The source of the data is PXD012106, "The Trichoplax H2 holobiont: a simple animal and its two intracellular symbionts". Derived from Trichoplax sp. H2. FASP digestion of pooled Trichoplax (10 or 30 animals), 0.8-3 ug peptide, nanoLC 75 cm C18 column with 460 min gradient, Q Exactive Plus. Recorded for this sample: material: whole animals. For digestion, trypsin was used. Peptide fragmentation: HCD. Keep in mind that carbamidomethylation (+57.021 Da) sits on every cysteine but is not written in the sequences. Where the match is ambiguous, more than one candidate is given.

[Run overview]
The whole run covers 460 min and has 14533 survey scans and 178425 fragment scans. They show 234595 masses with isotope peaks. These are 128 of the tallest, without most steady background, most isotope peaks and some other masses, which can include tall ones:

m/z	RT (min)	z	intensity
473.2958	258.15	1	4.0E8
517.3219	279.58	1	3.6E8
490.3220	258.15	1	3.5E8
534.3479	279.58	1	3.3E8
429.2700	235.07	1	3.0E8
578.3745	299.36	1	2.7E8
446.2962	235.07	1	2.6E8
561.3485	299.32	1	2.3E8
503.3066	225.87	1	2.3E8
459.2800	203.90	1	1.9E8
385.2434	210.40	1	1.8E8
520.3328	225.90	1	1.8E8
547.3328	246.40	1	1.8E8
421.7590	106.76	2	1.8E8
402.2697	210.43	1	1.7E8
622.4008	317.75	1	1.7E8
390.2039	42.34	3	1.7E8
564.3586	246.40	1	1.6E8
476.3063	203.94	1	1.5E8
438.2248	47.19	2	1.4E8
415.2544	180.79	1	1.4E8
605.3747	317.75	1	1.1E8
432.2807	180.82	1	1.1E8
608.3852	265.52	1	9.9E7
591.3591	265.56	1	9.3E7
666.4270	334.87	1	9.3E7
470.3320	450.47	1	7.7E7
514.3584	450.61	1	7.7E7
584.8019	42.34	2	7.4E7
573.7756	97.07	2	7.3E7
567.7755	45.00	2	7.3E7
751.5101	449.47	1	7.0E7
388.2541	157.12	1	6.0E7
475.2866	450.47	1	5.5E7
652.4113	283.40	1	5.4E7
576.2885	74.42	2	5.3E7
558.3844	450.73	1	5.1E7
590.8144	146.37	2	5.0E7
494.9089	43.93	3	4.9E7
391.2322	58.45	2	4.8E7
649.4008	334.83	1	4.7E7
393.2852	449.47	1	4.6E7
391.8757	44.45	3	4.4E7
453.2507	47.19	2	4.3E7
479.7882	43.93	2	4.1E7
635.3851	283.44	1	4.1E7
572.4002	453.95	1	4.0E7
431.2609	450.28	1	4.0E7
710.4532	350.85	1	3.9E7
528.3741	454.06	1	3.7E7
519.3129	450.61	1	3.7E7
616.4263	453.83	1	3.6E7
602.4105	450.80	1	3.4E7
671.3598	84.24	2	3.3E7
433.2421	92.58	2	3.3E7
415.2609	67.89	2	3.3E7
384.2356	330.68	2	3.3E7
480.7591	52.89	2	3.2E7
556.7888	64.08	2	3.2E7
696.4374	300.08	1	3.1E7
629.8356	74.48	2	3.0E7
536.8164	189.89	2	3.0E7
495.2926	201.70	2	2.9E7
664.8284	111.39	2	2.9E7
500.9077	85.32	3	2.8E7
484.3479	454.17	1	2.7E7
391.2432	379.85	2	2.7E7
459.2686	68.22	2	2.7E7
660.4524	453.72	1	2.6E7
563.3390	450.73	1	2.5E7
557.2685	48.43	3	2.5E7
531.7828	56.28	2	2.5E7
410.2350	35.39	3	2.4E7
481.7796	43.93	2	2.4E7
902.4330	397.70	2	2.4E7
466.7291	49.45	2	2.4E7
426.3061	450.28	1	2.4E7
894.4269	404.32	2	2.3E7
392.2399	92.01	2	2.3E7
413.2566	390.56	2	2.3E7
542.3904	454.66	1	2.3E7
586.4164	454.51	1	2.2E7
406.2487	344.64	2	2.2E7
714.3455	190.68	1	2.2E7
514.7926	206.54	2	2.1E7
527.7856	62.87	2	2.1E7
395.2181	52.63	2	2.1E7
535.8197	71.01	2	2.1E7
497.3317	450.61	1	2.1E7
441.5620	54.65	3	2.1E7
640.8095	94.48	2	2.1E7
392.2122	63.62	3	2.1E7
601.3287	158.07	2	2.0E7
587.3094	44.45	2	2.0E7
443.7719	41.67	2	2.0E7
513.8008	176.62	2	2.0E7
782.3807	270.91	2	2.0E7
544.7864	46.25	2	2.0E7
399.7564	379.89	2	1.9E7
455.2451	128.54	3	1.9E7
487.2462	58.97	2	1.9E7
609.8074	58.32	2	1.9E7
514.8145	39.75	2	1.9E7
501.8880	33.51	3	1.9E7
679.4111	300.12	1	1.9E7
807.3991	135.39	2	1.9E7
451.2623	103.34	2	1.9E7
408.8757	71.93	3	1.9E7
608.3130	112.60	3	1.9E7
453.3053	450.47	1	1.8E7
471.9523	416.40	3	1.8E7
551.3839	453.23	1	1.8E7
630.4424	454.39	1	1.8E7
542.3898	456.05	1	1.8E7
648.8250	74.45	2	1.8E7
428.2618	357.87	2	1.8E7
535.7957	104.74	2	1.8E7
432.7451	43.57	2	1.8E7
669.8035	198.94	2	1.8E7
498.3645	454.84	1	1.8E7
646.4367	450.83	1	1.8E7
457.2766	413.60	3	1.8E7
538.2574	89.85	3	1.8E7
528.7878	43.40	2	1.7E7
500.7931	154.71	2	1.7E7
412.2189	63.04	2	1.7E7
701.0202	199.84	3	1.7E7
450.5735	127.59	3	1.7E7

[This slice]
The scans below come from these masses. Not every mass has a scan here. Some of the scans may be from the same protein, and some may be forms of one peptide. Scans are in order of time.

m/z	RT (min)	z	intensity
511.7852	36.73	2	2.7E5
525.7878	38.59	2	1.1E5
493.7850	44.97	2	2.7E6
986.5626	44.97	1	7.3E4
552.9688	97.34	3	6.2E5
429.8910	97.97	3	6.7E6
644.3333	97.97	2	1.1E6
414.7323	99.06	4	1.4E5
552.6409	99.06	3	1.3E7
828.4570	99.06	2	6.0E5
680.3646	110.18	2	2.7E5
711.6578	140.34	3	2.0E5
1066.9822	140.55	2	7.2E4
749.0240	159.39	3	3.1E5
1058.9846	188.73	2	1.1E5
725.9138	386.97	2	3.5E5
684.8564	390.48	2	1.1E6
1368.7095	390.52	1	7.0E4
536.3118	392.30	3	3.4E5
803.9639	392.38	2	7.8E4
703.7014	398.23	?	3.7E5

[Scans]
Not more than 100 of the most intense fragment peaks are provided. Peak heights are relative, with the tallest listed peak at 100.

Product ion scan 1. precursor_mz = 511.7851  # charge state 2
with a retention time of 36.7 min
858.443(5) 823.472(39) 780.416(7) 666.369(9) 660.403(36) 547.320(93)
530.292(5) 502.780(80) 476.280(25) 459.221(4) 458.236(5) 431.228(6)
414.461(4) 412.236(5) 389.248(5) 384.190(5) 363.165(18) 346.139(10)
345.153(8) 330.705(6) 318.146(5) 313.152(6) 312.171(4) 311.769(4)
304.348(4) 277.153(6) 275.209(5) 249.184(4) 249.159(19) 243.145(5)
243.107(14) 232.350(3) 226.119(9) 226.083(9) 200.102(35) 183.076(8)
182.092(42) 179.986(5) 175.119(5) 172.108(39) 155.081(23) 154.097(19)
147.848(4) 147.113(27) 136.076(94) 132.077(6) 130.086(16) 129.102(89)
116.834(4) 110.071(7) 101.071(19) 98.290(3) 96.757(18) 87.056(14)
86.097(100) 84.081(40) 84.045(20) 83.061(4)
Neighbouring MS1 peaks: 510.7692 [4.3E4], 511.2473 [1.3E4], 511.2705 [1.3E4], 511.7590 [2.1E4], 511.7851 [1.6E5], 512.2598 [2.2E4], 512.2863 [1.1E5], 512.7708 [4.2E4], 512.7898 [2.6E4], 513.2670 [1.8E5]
Suggested sequence: QAYLASNKK
Estimated probability: 99%
Runners-up: none found
Source protein: Large ribosomal subunit protein uL4 C-terminal domain-containing protein (TRIADDRAFT_63312, B3RZ62, Trichoplax adhaerens)
Labelled peaks: y1 = 147.113, y2 = 275.209, y3 = 389.248, y4 = 476.280, y5 = 547.320, y6 = 660.403, y6^2 = 330.705, y7 = 823.472, y7^2 = 412.236, b2 = 200.102, b3 = 363.165, y1-H2O = 129.102, y1-NH3 = 130.086, y5-NH3 = 530.292, b2-H2O = 182.092, b2-NH3 = 183.076, b3-H2O = 345.153, b3-NH3 = 346.139, b4-H2O = 458.236, b4-NH3 = 459.221, b8-H2O = 858.443, a1 = 101.071, a2 = 172.108, prec-H2O^2 = 502.780, int NK = 243.145, int YL-CO = 249.159, int YL = 277.153, immonium Q-NH3 = 84.045, immonium K-NH3 = 84.081, immonium L/I = 86.097, immonium N = 87.056, immonium Y = 136.076

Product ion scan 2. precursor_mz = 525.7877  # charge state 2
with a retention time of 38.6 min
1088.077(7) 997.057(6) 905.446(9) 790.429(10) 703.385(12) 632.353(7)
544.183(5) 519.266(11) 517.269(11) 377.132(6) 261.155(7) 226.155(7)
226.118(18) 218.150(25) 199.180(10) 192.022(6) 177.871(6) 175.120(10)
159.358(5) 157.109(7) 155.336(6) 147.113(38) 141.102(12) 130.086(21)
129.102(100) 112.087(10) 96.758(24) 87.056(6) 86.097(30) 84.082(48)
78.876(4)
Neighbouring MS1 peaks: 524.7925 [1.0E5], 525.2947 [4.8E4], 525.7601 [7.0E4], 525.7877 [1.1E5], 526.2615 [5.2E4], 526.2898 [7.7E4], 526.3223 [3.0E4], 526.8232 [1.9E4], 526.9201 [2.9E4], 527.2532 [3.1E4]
Suggested sequence: RQAYLASNK
Estimated probability: 99%
Runners-up: none found
Source protein: Large ribosomal subunit protein uL4 C-terminal domain-containing protein (TRIADDRAFT_63312, B3RZ62, Trichoplax adhaerens)
Labelled peaks: y1 = 147.113, y2 = 261.155, b4 = 519.266, b5 = 632.353, b6 = 703.385, b7 = 790.429, y1-H2O = 129.102, y1-NH3 = 130.086, prec-NH3^2 = 517.269, immonium K-NH3 = 84.082, immonium L/I = 86.097, immonium N = 87.056, immonium R-NH3 = 112.087

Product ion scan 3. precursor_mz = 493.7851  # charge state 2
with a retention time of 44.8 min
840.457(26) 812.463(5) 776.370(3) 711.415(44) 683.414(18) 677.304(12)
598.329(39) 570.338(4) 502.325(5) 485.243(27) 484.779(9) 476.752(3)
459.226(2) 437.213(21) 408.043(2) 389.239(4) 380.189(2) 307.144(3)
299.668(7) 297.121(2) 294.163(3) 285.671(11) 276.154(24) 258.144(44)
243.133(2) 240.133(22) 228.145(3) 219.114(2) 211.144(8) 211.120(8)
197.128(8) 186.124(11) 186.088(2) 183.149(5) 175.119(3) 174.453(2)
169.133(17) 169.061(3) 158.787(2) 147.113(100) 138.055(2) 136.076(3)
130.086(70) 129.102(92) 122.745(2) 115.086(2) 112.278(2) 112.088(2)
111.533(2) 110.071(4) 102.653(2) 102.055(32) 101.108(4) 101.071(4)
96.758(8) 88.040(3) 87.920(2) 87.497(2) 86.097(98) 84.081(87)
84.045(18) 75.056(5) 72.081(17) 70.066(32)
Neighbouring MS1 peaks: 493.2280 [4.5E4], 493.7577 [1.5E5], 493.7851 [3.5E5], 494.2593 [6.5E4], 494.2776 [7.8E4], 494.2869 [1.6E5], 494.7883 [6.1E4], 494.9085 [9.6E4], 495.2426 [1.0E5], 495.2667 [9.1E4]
Suggested sequence: ARQELLEK
Estimated probability: 98%
Runners-up: none found
Source protein: Large ribosomal subunit protein uL4 C-terminal domain-containing protein (TRIADDRAFT_63312, B3RZ62, Trichoplax adhaerens)
Labelled peaks: y1 = 147.113, y2 = 276.154, y3 = 389.239, y4 = 502.325, b2 = 228.145, b4 = 485.243, b5 = 598.329, b5^2 = 299.668, b6 = 711.415, b7 = 840.457, y1-H2O = 129.102, y1-NH3 = 130.086, y2-H2O = 258.144, b2-NH3 = 211.120, a5 = 570.338, a6 = 683.414, a7 = 812.463, prec-H2O^2 = 484.779, int EL = 243.133, immonium E-H2O = 84.045, immonium K-NH3 = 84.081, immonium L/I = 86.097, immonium Q = 101.071, immonium K = 101.108, immonium E = 102.055, immonium R-NH3 = 112.088

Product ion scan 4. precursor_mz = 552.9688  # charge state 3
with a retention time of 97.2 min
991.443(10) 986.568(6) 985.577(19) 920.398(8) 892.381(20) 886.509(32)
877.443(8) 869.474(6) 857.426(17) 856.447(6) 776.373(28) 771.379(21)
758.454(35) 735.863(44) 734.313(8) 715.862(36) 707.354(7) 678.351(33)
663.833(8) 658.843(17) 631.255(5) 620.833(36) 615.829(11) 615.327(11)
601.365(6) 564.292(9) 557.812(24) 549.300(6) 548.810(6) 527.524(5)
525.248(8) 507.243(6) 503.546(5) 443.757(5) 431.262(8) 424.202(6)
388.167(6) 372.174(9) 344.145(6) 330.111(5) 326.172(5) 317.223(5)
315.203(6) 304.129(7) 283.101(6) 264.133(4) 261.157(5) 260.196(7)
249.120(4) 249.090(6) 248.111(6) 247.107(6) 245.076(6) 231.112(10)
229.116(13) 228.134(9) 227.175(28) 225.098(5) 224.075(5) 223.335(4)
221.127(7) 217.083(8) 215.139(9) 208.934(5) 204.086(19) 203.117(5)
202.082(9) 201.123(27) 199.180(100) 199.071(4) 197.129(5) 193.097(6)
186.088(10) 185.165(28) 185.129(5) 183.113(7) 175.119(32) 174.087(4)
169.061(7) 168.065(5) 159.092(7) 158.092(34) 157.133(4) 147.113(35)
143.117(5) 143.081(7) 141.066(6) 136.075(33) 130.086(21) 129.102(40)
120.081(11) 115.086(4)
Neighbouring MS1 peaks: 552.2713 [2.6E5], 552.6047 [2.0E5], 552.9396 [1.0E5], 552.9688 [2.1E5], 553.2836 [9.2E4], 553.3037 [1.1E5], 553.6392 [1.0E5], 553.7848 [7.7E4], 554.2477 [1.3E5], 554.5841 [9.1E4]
Suggested sequence: IINSN(deam)EVQSSIRPAK
Estimated probability: 98%
Runners-up: none found
Source protein: Large ribosomal subunit protein uL4 C-terminal domain-containing protein (TRIADDRAFT_63312, B3RZ62, Trichoplax adhaerens)
Labelled peaks: y1 = 147.113, y3 = 315.203, y7 = 758.454, y8 = 886.509, y8^2 = 443.757, y9 = 985.577, y10^2 = 557.812, y11^2 = 615.327, y12^2 = 658.843, y13^2 = 715.862, b2 = 227.175, b7 = 771.379, y1-H2O = 129.102, y1-NH3 = 130.086, y2-NH3 = 201.123, y8-NH3 = 869.474, y10-H2O^2 = 548.810, y10-NH3^2 = 549.300, y13-NH3^2 = 707.354, a2 = 199.180, int N(deam)EV = 344.145, y11^2 13C = 615.829

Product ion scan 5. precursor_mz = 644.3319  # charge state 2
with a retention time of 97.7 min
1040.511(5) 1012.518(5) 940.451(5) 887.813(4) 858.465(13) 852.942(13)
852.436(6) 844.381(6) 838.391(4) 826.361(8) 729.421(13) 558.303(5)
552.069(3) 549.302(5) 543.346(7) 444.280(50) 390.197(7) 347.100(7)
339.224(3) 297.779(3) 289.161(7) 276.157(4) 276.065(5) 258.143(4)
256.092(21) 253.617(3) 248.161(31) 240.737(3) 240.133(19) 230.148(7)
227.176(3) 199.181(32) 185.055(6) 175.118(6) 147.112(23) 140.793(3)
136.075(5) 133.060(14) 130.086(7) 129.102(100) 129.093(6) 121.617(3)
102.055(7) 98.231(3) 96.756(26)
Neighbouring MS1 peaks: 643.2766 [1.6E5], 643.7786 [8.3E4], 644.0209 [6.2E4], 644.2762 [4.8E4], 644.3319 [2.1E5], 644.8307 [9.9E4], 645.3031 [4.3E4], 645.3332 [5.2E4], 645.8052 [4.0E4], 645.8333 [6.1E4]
Suggested sequence: GDEKEWVPVTK
Estimated probability: 99%
Runners-up: none found
Source protein: Small ribosomal subunit protein uS5 (TRIADDRAFT_37229, B3RPU7, Trichoplax adhaerens)
Labelled peaks: y1 = 147.112, y2 = 248.161, y4 = 444.280, y5 = 543.346, y6 = 729.421, y7 = 858.465, y9^2 = 558.303, b7 = 844.381, b9 = 1040.511, y1-H2O = 129.102, y1-NH3 = 130.086, y2-H2O = 230.148, y9-H2O^2 = 549.302, b7-H2O = 826.361, immonium E = 102.055

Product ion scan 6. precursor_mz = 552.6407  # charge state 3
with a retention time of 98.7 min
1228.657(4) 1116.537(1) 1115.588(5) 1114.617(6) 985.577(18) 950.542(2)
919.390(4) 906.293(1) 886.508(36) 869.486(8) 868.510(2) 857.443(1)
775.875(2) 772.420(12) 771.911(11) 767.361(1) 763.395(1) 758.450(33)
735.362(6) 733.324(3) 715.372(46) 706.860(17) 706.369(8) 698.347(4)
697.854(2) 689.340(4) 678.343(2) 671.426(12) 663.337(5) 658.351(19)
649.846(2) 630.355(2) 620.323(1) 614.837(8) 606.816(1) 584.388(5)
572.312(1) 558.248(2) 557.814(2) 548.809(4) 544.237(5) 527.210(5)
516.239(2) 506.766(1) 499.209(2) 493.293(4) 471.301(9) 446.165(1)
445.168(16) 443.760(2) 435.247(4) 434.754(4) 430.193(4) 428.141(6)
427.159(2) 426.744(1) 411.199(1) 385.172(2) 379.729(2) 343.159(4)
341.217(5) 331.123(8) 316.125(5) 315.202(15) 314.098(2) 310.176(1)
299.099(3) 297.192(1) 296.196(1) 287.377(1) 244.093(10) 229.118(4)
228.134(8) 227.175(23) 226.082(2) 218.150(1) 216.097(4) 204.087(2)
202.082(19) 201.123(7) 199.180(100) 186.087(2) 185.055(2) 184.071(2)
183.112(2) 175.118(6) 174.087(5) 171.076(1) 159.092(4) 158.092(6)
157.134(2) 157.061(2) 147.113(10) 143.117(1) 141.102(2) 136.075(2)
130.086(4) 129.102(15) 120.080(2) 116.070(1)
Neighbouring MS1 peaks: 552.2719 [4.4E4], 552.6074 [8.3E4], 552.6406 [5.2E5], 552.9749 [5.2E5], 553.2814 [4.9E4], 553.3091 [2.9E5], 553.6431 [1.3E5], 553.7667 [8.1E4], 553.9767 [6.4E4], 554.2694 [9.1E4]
Relative to scan 4, this peptide measures about 0.98 Da lighter. The peaks in common include scan 4's b2, y1, y3, y7, y8, y8^2, y9 and y10^2. Moved by the same mass, divided by the ion's charge: scan 4's y11^2 to 614.837, y12^2 to 658.351, y13^2 to 715.372.
Suggested sequence: IINSNEVQSSIRPAK
Estimated probability: 99%
Runners-up: none found
Source protein: Large ribosomal subunit protein uL4 C-terminal domain-containing protein (TRIADDRAFT_63312, B3RZ62, Trichoplax adhaerens)
Labelled peaks: y1 = 147.113, y2 = 218.150, y3 = 315.202, y4 = 471.301, y5 = 584.388, y6 = 671.426, y7 = 758.450, y7^2 = 379.729, y8 = 886.508, y8^2 = 443.760, y9 = 985.577, y9^2 = 493.293, y10 = 1114.617, y10^2 = 557.814, y11 = 1228.657, y11^2 = 614.837, y12^2 = 658.351, y13^2 = 715.372, y14^2 = 771.911, b2 = 227.175, b3 = 341.217, y1-H2O = 129.102, y1-NH3 = 130.086, y2-NH3 = 201.123, y3-H2O = 297.192, y8-NH3 = 869.486, y8-H2O^2 = 434.754, y8-NH3^2 = 435.247, y10-H2O^2 = 548.809, y13-H2O^2 = 706.369, y13-NH3^2 = 706.860, y14-NH3^2 = 763.395, a2 = 199.180, int NS-CO = 174.087, int NS-H2O = 184.071, int NS = 202.082, int QS = 216.097, int NE-H2O = 226.082, int IN = 228.134, int EV = 229.118, int NE = 244.093, int NSN = 316.125, int SNE = 331.123, int NEV = 343.159, int SNEV = 430.193, int NSNE = 445.168

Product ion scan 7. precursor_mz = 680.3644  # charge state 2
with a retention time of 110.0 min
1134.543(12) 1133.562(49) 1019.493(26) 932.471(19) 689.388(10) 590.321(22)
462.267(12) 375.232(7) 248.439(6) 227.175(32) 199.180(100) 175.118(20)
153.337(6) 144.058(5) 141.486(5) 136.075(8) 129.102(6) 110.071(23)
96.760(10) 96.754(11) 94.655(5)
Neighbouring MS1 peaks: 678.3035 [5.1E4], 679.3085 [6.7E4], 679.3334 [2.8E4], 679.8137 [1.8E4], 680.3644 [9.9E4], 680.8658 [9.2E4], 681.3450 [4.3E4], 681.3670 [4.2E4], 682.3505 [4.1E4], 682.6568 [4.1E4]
Relative to scan 6, the neutral mass is about 296.19 Da lighter. Recurring here: that scan's b2. Moved by the same mass: scan 6's y4 to 175.118 (y1 here), y6 to 375.232 (y3 here), y7 to 462.267 (y4 here), y8 to 590.321 (y5 here), y9 to 689.388 (y6 here).
Suggested sequence: IINSNEVQSSIR
Estimated probability: 99%
Runners-up: none found
Source protein: Large ribosomal subunit protein uL4 C-terminal domain-containing protein (TRIADDRAFT_63312, B3RZ62, Trichoplax adhaerens)
Labelled peaks: y1 = 175.118, y3 = 375.232, y4 = 462.267, y5 = 590.321, y6 = 689.388, y8 = 932.471, y9 = 1019.493, y10 = 1133.562, b2 = 227.175, a2 = 199.180

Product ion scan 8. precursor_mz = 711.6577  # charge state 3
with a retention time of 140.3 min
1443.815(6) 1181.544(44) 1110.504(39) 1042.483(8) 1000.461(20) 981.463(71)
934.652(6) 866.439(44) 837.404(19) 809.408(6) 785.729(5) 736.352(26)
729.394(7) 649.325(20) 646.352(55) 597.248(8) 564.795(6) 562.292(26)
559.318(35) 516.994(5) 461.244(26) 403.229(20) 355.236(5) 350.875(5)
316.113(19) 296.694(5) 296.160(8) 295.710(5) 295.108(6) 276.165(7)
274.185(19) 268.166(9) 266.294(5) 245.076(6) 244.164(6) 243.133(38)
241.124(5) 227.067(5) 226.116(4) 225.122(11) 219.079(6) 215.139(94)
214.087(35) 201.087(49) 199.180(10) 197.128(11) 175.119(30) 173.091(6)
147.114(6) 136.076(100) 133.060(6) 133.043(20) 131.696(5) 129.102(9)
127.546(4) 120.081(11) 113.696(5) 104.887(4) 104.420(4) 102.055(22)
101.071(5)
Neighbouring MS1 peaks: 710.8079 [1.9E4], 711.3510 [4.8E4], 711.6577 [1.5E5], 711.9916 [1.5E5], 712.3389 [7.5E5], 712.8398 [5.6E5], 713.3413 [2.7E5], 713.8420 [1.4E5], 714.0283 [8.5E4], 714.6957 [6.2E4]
Suggested sequence: LLQM(ox)AGVEDCYTSSTGQTR
Estimated probability: 99%
Runners-up: none found
Source protein: Small ribosomal subunit protein uS5 (TRIADDRAFT_37229, B3RPU7, Trichoplax adhaerens)
Labelled peaks: y1 = 175.119, y2 = 276.165, y4 = 461.244, y5 = 562.292, y6 = 649.325, y7 = 736.352, y8 = 837.404, y9 = 1000.461, b3 = 355.236, b7 = 729.394, a2 = 199.180, immonium Q = 101.071, immonium E = 102.055, immonium C(cam) = 133.043, immonium Y = 136.076
Probably mixed in: ELAEDGYSGVEVR/2 at m/z 712.34, with b2 = 243.133, y2 = 274.185, y3 = 403.229, y5 = 559.318, y6 = 646.352, y7 = 809.408, y8 = 866.439, y9 = 981.463, y10 = 1110.504, y11 = 1181.544

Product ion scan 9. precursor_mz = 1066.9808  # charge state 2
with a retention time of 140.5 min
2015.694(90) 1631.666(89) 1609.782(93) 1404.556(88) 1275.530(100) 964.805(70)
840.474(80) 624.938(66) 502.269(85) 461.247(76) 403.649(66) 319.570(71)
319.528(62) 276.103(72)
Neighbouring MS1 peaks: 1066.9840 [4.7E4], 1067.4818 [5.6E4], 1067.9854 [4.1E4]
Suggested sequence: LLQM(ox)AGVEDCYTSSTGQTR
Estimated probability: 60%
Runners-up: none of these (confidence 40%)
Source protein: Small ribosomal subunit protein uS5 (TRIADDRAFT_37229, B3RPU7, Trichoplax adhaerens), if the peptide is right
Labelled peaks: y4 = 461.247, y11 = 1275.530, y12 = 1404.556, y15 = 1631.666, b4 = 502.269, int M(ox)AG = 276.103

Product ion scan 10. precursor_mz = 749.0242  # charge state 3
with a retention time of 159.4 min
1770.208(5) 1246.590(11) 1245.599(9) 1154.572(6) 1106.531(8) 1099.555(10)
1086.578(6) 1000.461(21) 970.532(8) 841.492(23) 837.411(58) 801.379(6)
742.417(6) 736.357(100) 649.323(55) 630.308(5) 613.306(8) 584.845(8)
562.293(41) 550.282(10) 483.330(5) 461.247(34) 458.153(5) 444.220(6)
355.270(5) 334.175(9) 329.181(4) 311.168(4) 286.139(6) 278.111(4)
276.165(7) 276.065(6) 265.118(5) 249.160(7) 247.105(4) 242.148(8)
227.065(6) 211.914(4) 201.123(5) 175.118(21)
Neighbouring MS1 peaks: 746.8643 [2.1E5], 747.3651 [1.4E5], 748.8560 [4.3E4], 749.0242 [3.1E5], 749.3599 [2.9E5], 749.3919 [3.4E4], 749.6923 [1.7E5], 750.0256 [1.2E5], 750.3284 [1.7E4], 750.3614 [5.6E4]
Against scan 8, the neutral mass is about 112.10 Da heavier. Recurring here: that scan's y1, y2, y4, y5, y6, y7, y8 and y9. Moved by the same mass: scan 8's b7 to 841.492 (b8 here).
Suggested sequence: KLLQMAGVEDCYTSSTGQTR
Estimated probability: 99%
Runners-up: none found
Source protein: Small ribosomal subunit protein uS5 (TRIADDRAFT_37229, B3RPU7, Trichoplax adhaerens)
Labelled peaks: y1 = 175.118, y2 = 276.165, y4 = 461.247, y5 = 562.293, y6 = 649.323, y7 = 736.357, y8 = 837.411, y9 = 1000.461, b3 = 355.270, b4 = 483.330, b7 = 742.417, b8 = 841.492, b9 = 970.532, b11 = 1245.599, y4-NH3 = 444.220, int LQ = 242.148, int YT-H2O = 247.105, int YT = 265.118, int DC = 276.065, int GVE = 286.139

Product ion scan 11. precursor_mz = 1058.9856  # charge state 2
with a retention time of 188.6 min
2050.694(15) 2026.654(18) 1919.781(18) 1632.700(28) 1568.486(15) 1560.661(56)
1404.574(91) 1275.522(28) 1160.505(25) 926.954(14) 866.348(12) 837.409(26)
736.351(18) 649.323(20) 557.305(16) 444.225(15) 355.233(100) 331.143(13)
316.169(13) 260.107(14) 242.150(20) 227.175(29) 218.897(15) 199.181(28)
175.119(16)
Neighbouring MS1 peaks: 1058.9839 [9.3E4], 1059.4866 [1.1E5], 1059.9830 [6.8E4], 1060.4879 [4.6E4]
Compared with scan 8, the neutral mass is about 15.99 Da lighter. Recurring here: scan 8's b3, y1, y6, y7 and y8.
Suggested sequence: LLQMAGVEDCYTSSTGQTR
Estimated probability: 99%
Runners-up: none found
Source protein: Small ribosomal subunit protein uS5 (TRIADDRAFT_37229, B3RPU7, Trichoplax adhaerens)
Labelled peaks: y1 = 175.119, y6 = 649.323, y7 = 736.351, y8 = 837.409, y10 = 1160.505, y11 = 1275.522, y12 = 1404.574, y14 = 1560.661, b2 = 227.175, b3 = 355.233, b5 = 557.305, y4-NH3 = 444.225, a2 = 199.181, int LQ = 242.150, int QM = 260.107, int QMA = 331.143

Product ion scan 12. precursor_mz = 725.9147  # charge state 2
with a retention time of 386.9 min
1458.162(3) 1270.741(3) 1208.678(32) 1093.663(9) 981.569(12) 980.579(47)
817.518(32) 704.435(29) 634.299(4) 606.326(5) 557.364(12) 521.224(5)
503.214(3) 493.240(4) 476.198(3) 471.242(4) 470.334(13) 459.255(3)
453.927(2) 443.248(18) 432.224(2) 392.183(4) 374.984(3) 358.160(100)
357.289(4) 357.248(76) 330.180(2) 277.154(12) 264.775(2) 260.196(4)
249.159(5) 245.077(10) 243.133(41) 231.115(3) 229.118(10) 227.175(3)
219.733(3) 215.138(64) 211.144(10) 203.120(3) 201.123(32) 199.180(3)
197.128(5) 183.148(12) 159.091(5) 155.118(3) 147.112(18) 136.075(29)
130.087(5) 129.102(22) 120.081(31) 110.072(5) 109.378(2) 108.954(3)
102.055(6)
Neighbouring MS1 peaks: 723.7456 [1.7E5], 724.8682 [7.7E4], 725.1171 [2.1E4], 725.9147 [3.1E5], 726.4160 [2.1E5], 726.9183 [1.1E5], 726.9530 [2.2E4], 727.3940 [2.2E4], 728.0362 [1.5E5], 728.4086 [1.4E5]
Suggested sequence: LEDIYLFSLPIK
Estimated probability: 99%
Runners-up: none found
Source protein: Small ribosomal subunit protein uS5 (TRIADDRAFT_37229, B3RPU7, Trichoplax adhaerens)
Labelled peaks: y1 = 147.112, y2 = 260.196, y3 = 357.248, y4 = 470.334, y5 = 557.364, y6 = 704.435, y7 = 817.518, y8 = 980.579, y9 = 1093.663, y10 = 1208.678, b2 = 243.133, b3 = 358.160, b4 = 471.242, b5 = 634.299, y1-H2O = 129.102, y1-NH3 = 130.087, a2 = 215.138, a4 = 443.248, int LP-CO = 183.148, int SL = 201.123, int LP = 211.144, int DI = 229.118, int ED = 245.077, int IY-CO = 249.159, int IY = 277.154, int DIY = 392.183, int EDIY = 521.224, immonium E = 102.055, immonium F = 120.081, immonium Y = 136.075

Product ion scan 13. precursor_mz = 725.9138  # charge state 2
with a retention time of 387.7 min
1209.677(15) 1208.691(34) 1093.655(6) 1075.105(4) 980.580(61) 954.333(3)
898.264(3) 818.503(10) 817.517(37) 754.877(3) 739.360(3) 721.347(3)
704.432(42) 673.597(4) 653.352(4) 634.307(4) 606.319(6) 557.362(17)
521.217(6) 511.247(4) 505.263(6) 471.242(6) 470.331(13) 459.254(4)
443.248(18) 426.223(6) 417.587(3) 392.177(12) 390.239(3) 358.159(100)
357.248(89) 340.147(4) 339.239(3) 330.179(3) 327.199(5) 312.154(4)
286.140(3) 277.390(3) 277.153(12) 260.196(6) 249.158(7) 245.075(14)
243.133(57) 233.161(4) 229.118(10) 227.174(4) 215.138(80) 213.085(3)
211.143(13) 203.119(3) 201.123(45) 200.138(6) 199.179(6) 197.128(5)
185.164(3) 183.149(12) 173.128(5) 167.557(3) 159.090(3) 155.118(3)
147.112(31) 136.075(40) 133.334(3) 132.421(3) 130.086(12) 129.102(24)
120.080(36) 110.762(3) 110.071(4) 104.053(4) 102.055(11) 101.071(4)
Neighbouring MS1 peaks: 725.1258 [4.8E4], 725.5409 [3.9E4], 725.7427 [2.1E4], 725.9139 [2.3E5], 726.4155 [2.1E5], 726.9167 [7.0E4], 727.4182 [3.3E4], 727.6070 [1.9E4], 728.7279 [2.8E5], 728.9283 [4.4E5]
The same precursor as scan 12. Shared peaks include that scan's y3, y4, y5, y6, y7, y8, y9 and y10.
Suggested sequence: LEDIYLFSLPIK
Estimated probability: 99%
Runners-up: none found
Source protein: Small ribosomal subunit protein uS5 (TRIADDRAFT_37229, B3RPU7, Trichoplax adhaerens)
Labelled peaks: y1 = 147.112, y2 = 260.196, y3 = 357.248, y4 = 470.331, y5 = 557.362, y6 = 704.432, y7 = 817.517, y8 = 980.580, y9 = 1093.655, y10 = 1208.691, b2 = 243.133, b3 = 358.159, b4 = 471.242, b5 = 634.307, y1-H2O = 129.102, y1-NH3 = 130.086, y3-H2O = 339.239, b3-H2O = 340.147, a2 = 215.138, a4 = 443.248, int SL-CO = 173.128, int LP-CO = 183.149, int SL = 201.123, int LP = 211.143, int DI = 229.118, int ED = 245.075, int IY-CO = 249.158, int IY = 277.153, int IYL = 390.239, int DIY = 392.177, int DIYL = 505.263, immonium E = 102.055, immonium F = 120.080, immonium Y = 136.075

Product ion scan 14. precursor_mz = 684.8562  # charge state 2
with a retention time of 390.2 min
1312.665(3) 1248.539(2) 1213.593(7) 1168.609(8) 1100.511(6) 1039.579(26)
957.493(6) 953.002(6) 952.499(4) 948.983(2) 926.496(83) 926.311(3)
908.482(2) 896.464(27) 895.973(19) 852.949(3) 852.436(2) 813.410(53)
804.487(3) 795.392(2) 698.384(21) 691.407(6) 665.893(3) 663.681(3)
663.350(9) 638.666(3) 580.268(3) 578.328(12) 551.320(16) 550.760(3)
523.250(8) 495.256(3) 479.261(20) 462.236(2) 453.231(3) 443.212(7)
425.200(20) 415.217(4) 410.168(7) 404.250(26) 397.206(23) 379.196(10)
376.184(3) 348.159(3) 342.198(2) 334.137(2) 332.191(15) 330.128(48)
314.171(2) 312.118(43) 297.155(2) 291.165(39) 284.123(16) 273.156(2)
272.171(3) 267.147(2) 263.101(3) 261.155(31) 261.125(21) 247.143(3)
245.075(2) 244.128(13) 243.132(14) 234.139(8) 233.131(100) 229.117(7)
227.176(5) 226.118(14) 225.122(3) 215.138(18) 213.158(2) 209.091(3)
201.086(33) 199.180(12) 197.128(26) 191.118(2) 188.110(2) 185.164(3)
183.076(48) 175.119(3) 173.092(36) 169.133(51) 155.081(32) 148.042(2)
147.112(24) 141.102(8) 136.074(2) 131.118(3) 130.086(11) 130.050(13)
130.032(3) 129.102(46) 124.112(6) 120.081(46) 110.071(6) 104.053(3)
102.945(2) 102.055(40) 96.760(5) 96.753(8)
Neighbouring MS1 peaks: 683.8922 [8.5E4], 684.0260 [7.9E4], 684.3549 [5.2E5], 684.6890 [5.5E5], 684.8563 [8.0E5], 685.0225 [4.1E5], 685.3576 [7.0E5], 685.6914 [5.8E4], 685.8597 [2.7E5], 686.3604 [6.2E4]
Suggested sequence: EAEIIDFFLGSK
Estimated probability: 99%
Runners-up: none found
Source protein: Small ribosomal subunit protein uS5 (TRIADDRAFT_37229, B3RPU7, Trichoplax adhaerens)
Labelled peaks: y1 = 147.112, y3 = 291.165, y4 = 404.250, y5 = 551.320, y6 = 698.384, y7 = 813.410, y8 = 926.496, y9 = 1039.579, b2 = 201.086, b3 = 330.128, b4 = 443.212, y1-H2O = 129.102, y1-NH3 = 130.086, y3-H2O = 273.156, y8-H2O = 908.482, b2-H2O = 183.076, b3-H2O = 312.118, b4-H2O = 425.200, a1 = 102.055, a2 = 173.092, a4 = 415.217, int II-CO = 199.180, int EI-CO = 215.138, int EI-H2O = 225.122, int II = 227.176, int ID = 229.117, int EI = 243.132, int DF = 263.101, int AEI = 314.171, int IID = 342.198, int IDF = 376.184, int DFF = 410.168, int IDFF = 523.250, immonium F = 120.081
Probably mixed in: M(ox)LSEDELRDAALLVFANK/3 at m/z 684.35, with b2 = 261.125, y2 = 261.155, y3 = 332.191, b3 = 348.159, y4 = 479.261, y5 = 578.328, y6 = 691.407

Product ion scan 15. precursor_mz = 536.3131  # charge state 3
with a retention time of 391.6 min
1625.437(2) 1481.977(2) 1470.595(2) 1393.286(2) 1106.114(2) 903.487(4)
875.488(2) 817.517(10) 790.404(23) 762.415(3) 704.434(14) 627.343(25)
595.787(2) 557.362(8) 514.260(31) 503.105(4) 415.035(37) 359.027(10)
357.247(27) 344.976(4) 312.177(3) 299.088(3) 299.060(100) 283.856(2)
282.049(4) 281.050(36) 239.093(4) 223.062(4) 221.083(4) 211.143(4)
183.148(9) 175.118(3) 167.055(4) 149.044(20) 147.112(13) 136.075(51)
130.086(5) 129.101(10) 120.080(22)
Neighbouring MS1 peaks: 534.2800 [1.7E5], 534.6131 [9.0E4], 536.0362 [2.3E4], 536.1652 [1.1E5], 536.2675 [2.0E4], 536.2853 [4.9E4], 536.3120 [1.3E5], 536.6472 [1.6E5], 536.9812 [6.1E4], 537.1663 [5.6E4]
Compared with scan 12, this peptide measures about 156.10 Da heavier. The peaks in common include scan 12's y1, y3, y5, y6 and y7. Shifted by that mass: scan 12's b3 to 514.260 (b4 here), b4 to 627.343 (b5 here), b5 to 790.404 (b6 here).
Suggested sequence: RLEDIYLFSLPIK
Estimated probability: 99%
Runners-up: none found
Source protein: Small ribosomal subunit protein uS5 (TRIADDRAFT_37229, B3RPU7, Trichoplax adhaerens)
Labelled peaks: y1 = 147.112, y3 = 357.247, y5 = 557.362, y6 = 704.434, y7 = 817.517, b4 = 514.260, b5 = 627.343, b6 = 790.404, b7 = 903.487, y1-H2O = 129.101, y1-NH3 = 130.086, a6 = 762.415, a7 = 875.488, int LP-CO = 183.148, int LP = 211.143, immonium F = 120.080, immonium Y = 136.075

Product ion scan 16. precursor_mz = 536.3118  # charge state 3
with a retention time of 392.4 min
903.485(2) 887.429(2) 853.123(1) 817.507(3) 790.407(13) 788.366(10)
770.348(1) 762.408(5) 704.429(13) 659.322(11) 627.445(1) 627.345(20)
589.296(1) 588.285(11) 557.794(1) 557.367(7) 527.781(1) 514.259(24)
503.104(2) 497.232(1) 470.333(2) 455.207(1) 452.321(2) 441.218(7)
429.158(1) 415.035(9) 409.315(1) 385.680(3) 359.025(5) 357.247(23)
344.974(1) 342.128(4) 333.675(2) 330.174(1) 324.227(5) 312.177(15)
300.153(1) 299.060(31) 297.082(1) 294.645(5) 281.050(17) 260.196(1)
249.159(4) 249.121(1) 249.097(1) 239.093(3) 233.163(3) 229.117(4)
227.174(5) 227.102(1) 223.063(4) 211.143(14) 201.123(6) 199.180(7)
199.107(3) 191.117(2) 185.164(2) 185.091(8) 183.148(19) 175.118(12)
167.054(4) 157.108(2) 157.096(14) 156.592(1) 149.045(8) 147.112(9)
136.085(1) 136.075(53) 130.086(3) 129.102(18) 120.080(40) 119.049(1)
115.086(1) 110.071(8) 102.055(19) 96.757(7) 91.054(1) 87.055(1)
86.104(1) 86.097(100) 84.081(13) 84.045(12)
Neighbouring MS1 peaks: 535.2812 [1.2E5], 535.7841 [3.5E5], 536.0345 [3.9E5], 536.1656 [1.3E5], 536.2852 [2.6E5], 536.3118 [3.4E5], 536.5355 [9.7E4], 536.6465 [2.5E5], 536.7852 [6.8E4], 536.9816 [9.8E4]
The same precursor as scan 15. Shared peaks include scan 15's b5, b6, b7, y1, y3, y5, y6 and y7.
Suggested sequence: RLEDIYLFSLPIK
Estimated probability: 99%
Runners-up: none found
Source protein: Small ribosomal subunit protein uS5 (TRIADDRAFT_37229, B3RPU7, Trichoplax adhaerens)
Labelled peaks: y1 = 147.112, y2 = 260.196, y3 = 357.247, y4 = 470.333, y5 = 557.367, y6 = 704.429, y7 = 817.507, b4 = 514.259, b5 = 627.345, b6 = 790.407, b7 = 903.485, y1-H2O = 129.102, y1-NH3 = 130.086, y4-H2O = 452.321, b3-H2O^2 = 191.117, b4-NH3 = 497.232, b4-NH3^2 = 249.121, a6 = 762.408, int LP-CO = 183.148, int SL = 201.123, int LP = 211.143, int DI = 229.117, int LPI = 324.227, immonium E-H2O = 84.045, immonium K-NH3 = 84.081, immonium L/I = 86.097, immonium E = 102.055, immonium F = 120.080, immonium Y = 136.075
Probably mixed in: SPEDLM(ox)KPILLVEAFEHR/4 at m/z 535.78, with y1 = 175.118, b2 = 185.091, y2 = 312.177, b4 = 429.158, y3 = 441.218, y4 = 588.285, y5 = 659.322, y6 = 788.366, y7 = 887.429

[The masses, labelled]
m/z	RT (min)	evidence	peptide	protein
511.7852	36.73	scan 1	QAYLASNKK	Large ribosomal subunit protein uL4 C-terminal domain-containing protein (B3RZ62)
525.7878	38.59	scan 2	RQAYLASNK	Large ribosomal subunit protein uL4 C-terminal domain-containing protein (B3RZ62)
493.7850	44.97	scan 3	ARQELLEK	Large ribosomal subunit protein uL4 C-terminal domain-containing protein (B3RZ62)
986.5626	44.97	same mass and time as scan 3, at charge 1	ARQELLEK	Large ribosomal subunit protein uL4 C-terminal domain-containing protein (B3RZ62)
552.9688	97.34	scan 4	IINSN(deam)EVQSSIRPAK	Large ribosomal subunit protein uL4 C-terminal domain-containing protein (B3RZ62)
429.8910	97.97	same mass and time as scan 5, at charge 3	GDEKEWVPVTK	Small ribosomal subunit protein uS5 (B3RPU7)
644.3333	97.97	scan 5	GDEKEWVPVTK	Small ribosomal subunit protein uS5 (B3RPU7)
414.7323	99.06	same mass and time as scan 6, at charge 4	IINSNEVQSSIRPAK	Large ribosomal subunit protein uL4 C-terminal domain-containing protein (B3RZ62)
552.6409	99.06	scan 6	IINSNEVQSSIRPAK	Large ribosomal subunit protein uL4 C-terminal domain-containing protein (B3RZ62)
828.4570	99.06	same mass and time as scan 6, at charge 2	IINSNEVQSSIRPAK	Large ribosomal subunit protein uL4 C-terminal domain-containing protein (B3RZ62)
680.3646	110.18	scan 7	IINSNEVQSSIR	Large ribosomal subunit protein uL4 C-terminal domain-containing protein (B3RZ62)
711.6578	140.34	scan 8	LLQM(ox)AGVEDCYTSSTGQTR	Small ribosomal subunit protein uS5 (B3RPU7)
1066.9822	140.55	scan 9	LLQM(ox)AGVEDCYTSSTGQTR (uncertain)	Small ribosomal subunit protein uS5 (B3RPU7), if the peptide is right
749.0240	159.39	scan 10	KLLQMAGVEDCYTSSTGQTR	Small ribosomal subunit protein uS5 (B3RPU7)
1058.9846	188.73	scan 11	LLQMAGVEDCYTSSTGQTR	Small ribosomal subunit protein uS5 (B3RPU7)
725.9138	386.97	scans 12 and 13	LEDIYLFSLPIK	Small ribosomal subunit protein uS5 (B3RPU7)
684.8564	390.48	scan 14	EAEIIDFFLGSK	Small ribosomal subunit protein uS5 (B3RPU7)
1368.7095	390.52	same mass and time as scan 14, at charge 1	EAEIIDFFLGSK	Small ribosomal subunit protein uS5 (B3RPU7)
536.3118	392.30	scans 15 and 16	RLEDIYLFSLPIK	Small ribosomal subunit protein uS5 (B3RPU7)
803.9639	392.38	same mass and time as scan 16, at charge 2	RLEDIYLFSLPIK	Small ribosomal subunit protein uS5 (B3RPU7)
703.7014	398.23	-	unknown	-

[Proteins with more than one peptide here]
- Scans 1, 2, 3, 4, 6 and 7: 5 peptides of Large ribosomal subunit protein uL4 C-terminal domain-containing protein (TRIADDRAFT_63312, B3RZ62, Trichoplax adhaerens). These scans cover residues 269-283 and 314-331 of its 349 residues.
- Scans 5, 8, 10, 11, 12, 13, 14, 15 and 16: 6 peptides of Small ribosomal subunit protein uS5 (TRIADDRAFT_37229, B3RPU7, Trichoplax adhaerens). These scans cover residues 44-54, 66-90 and 201-220 of its 277 residues. Scan 9 may belong here too.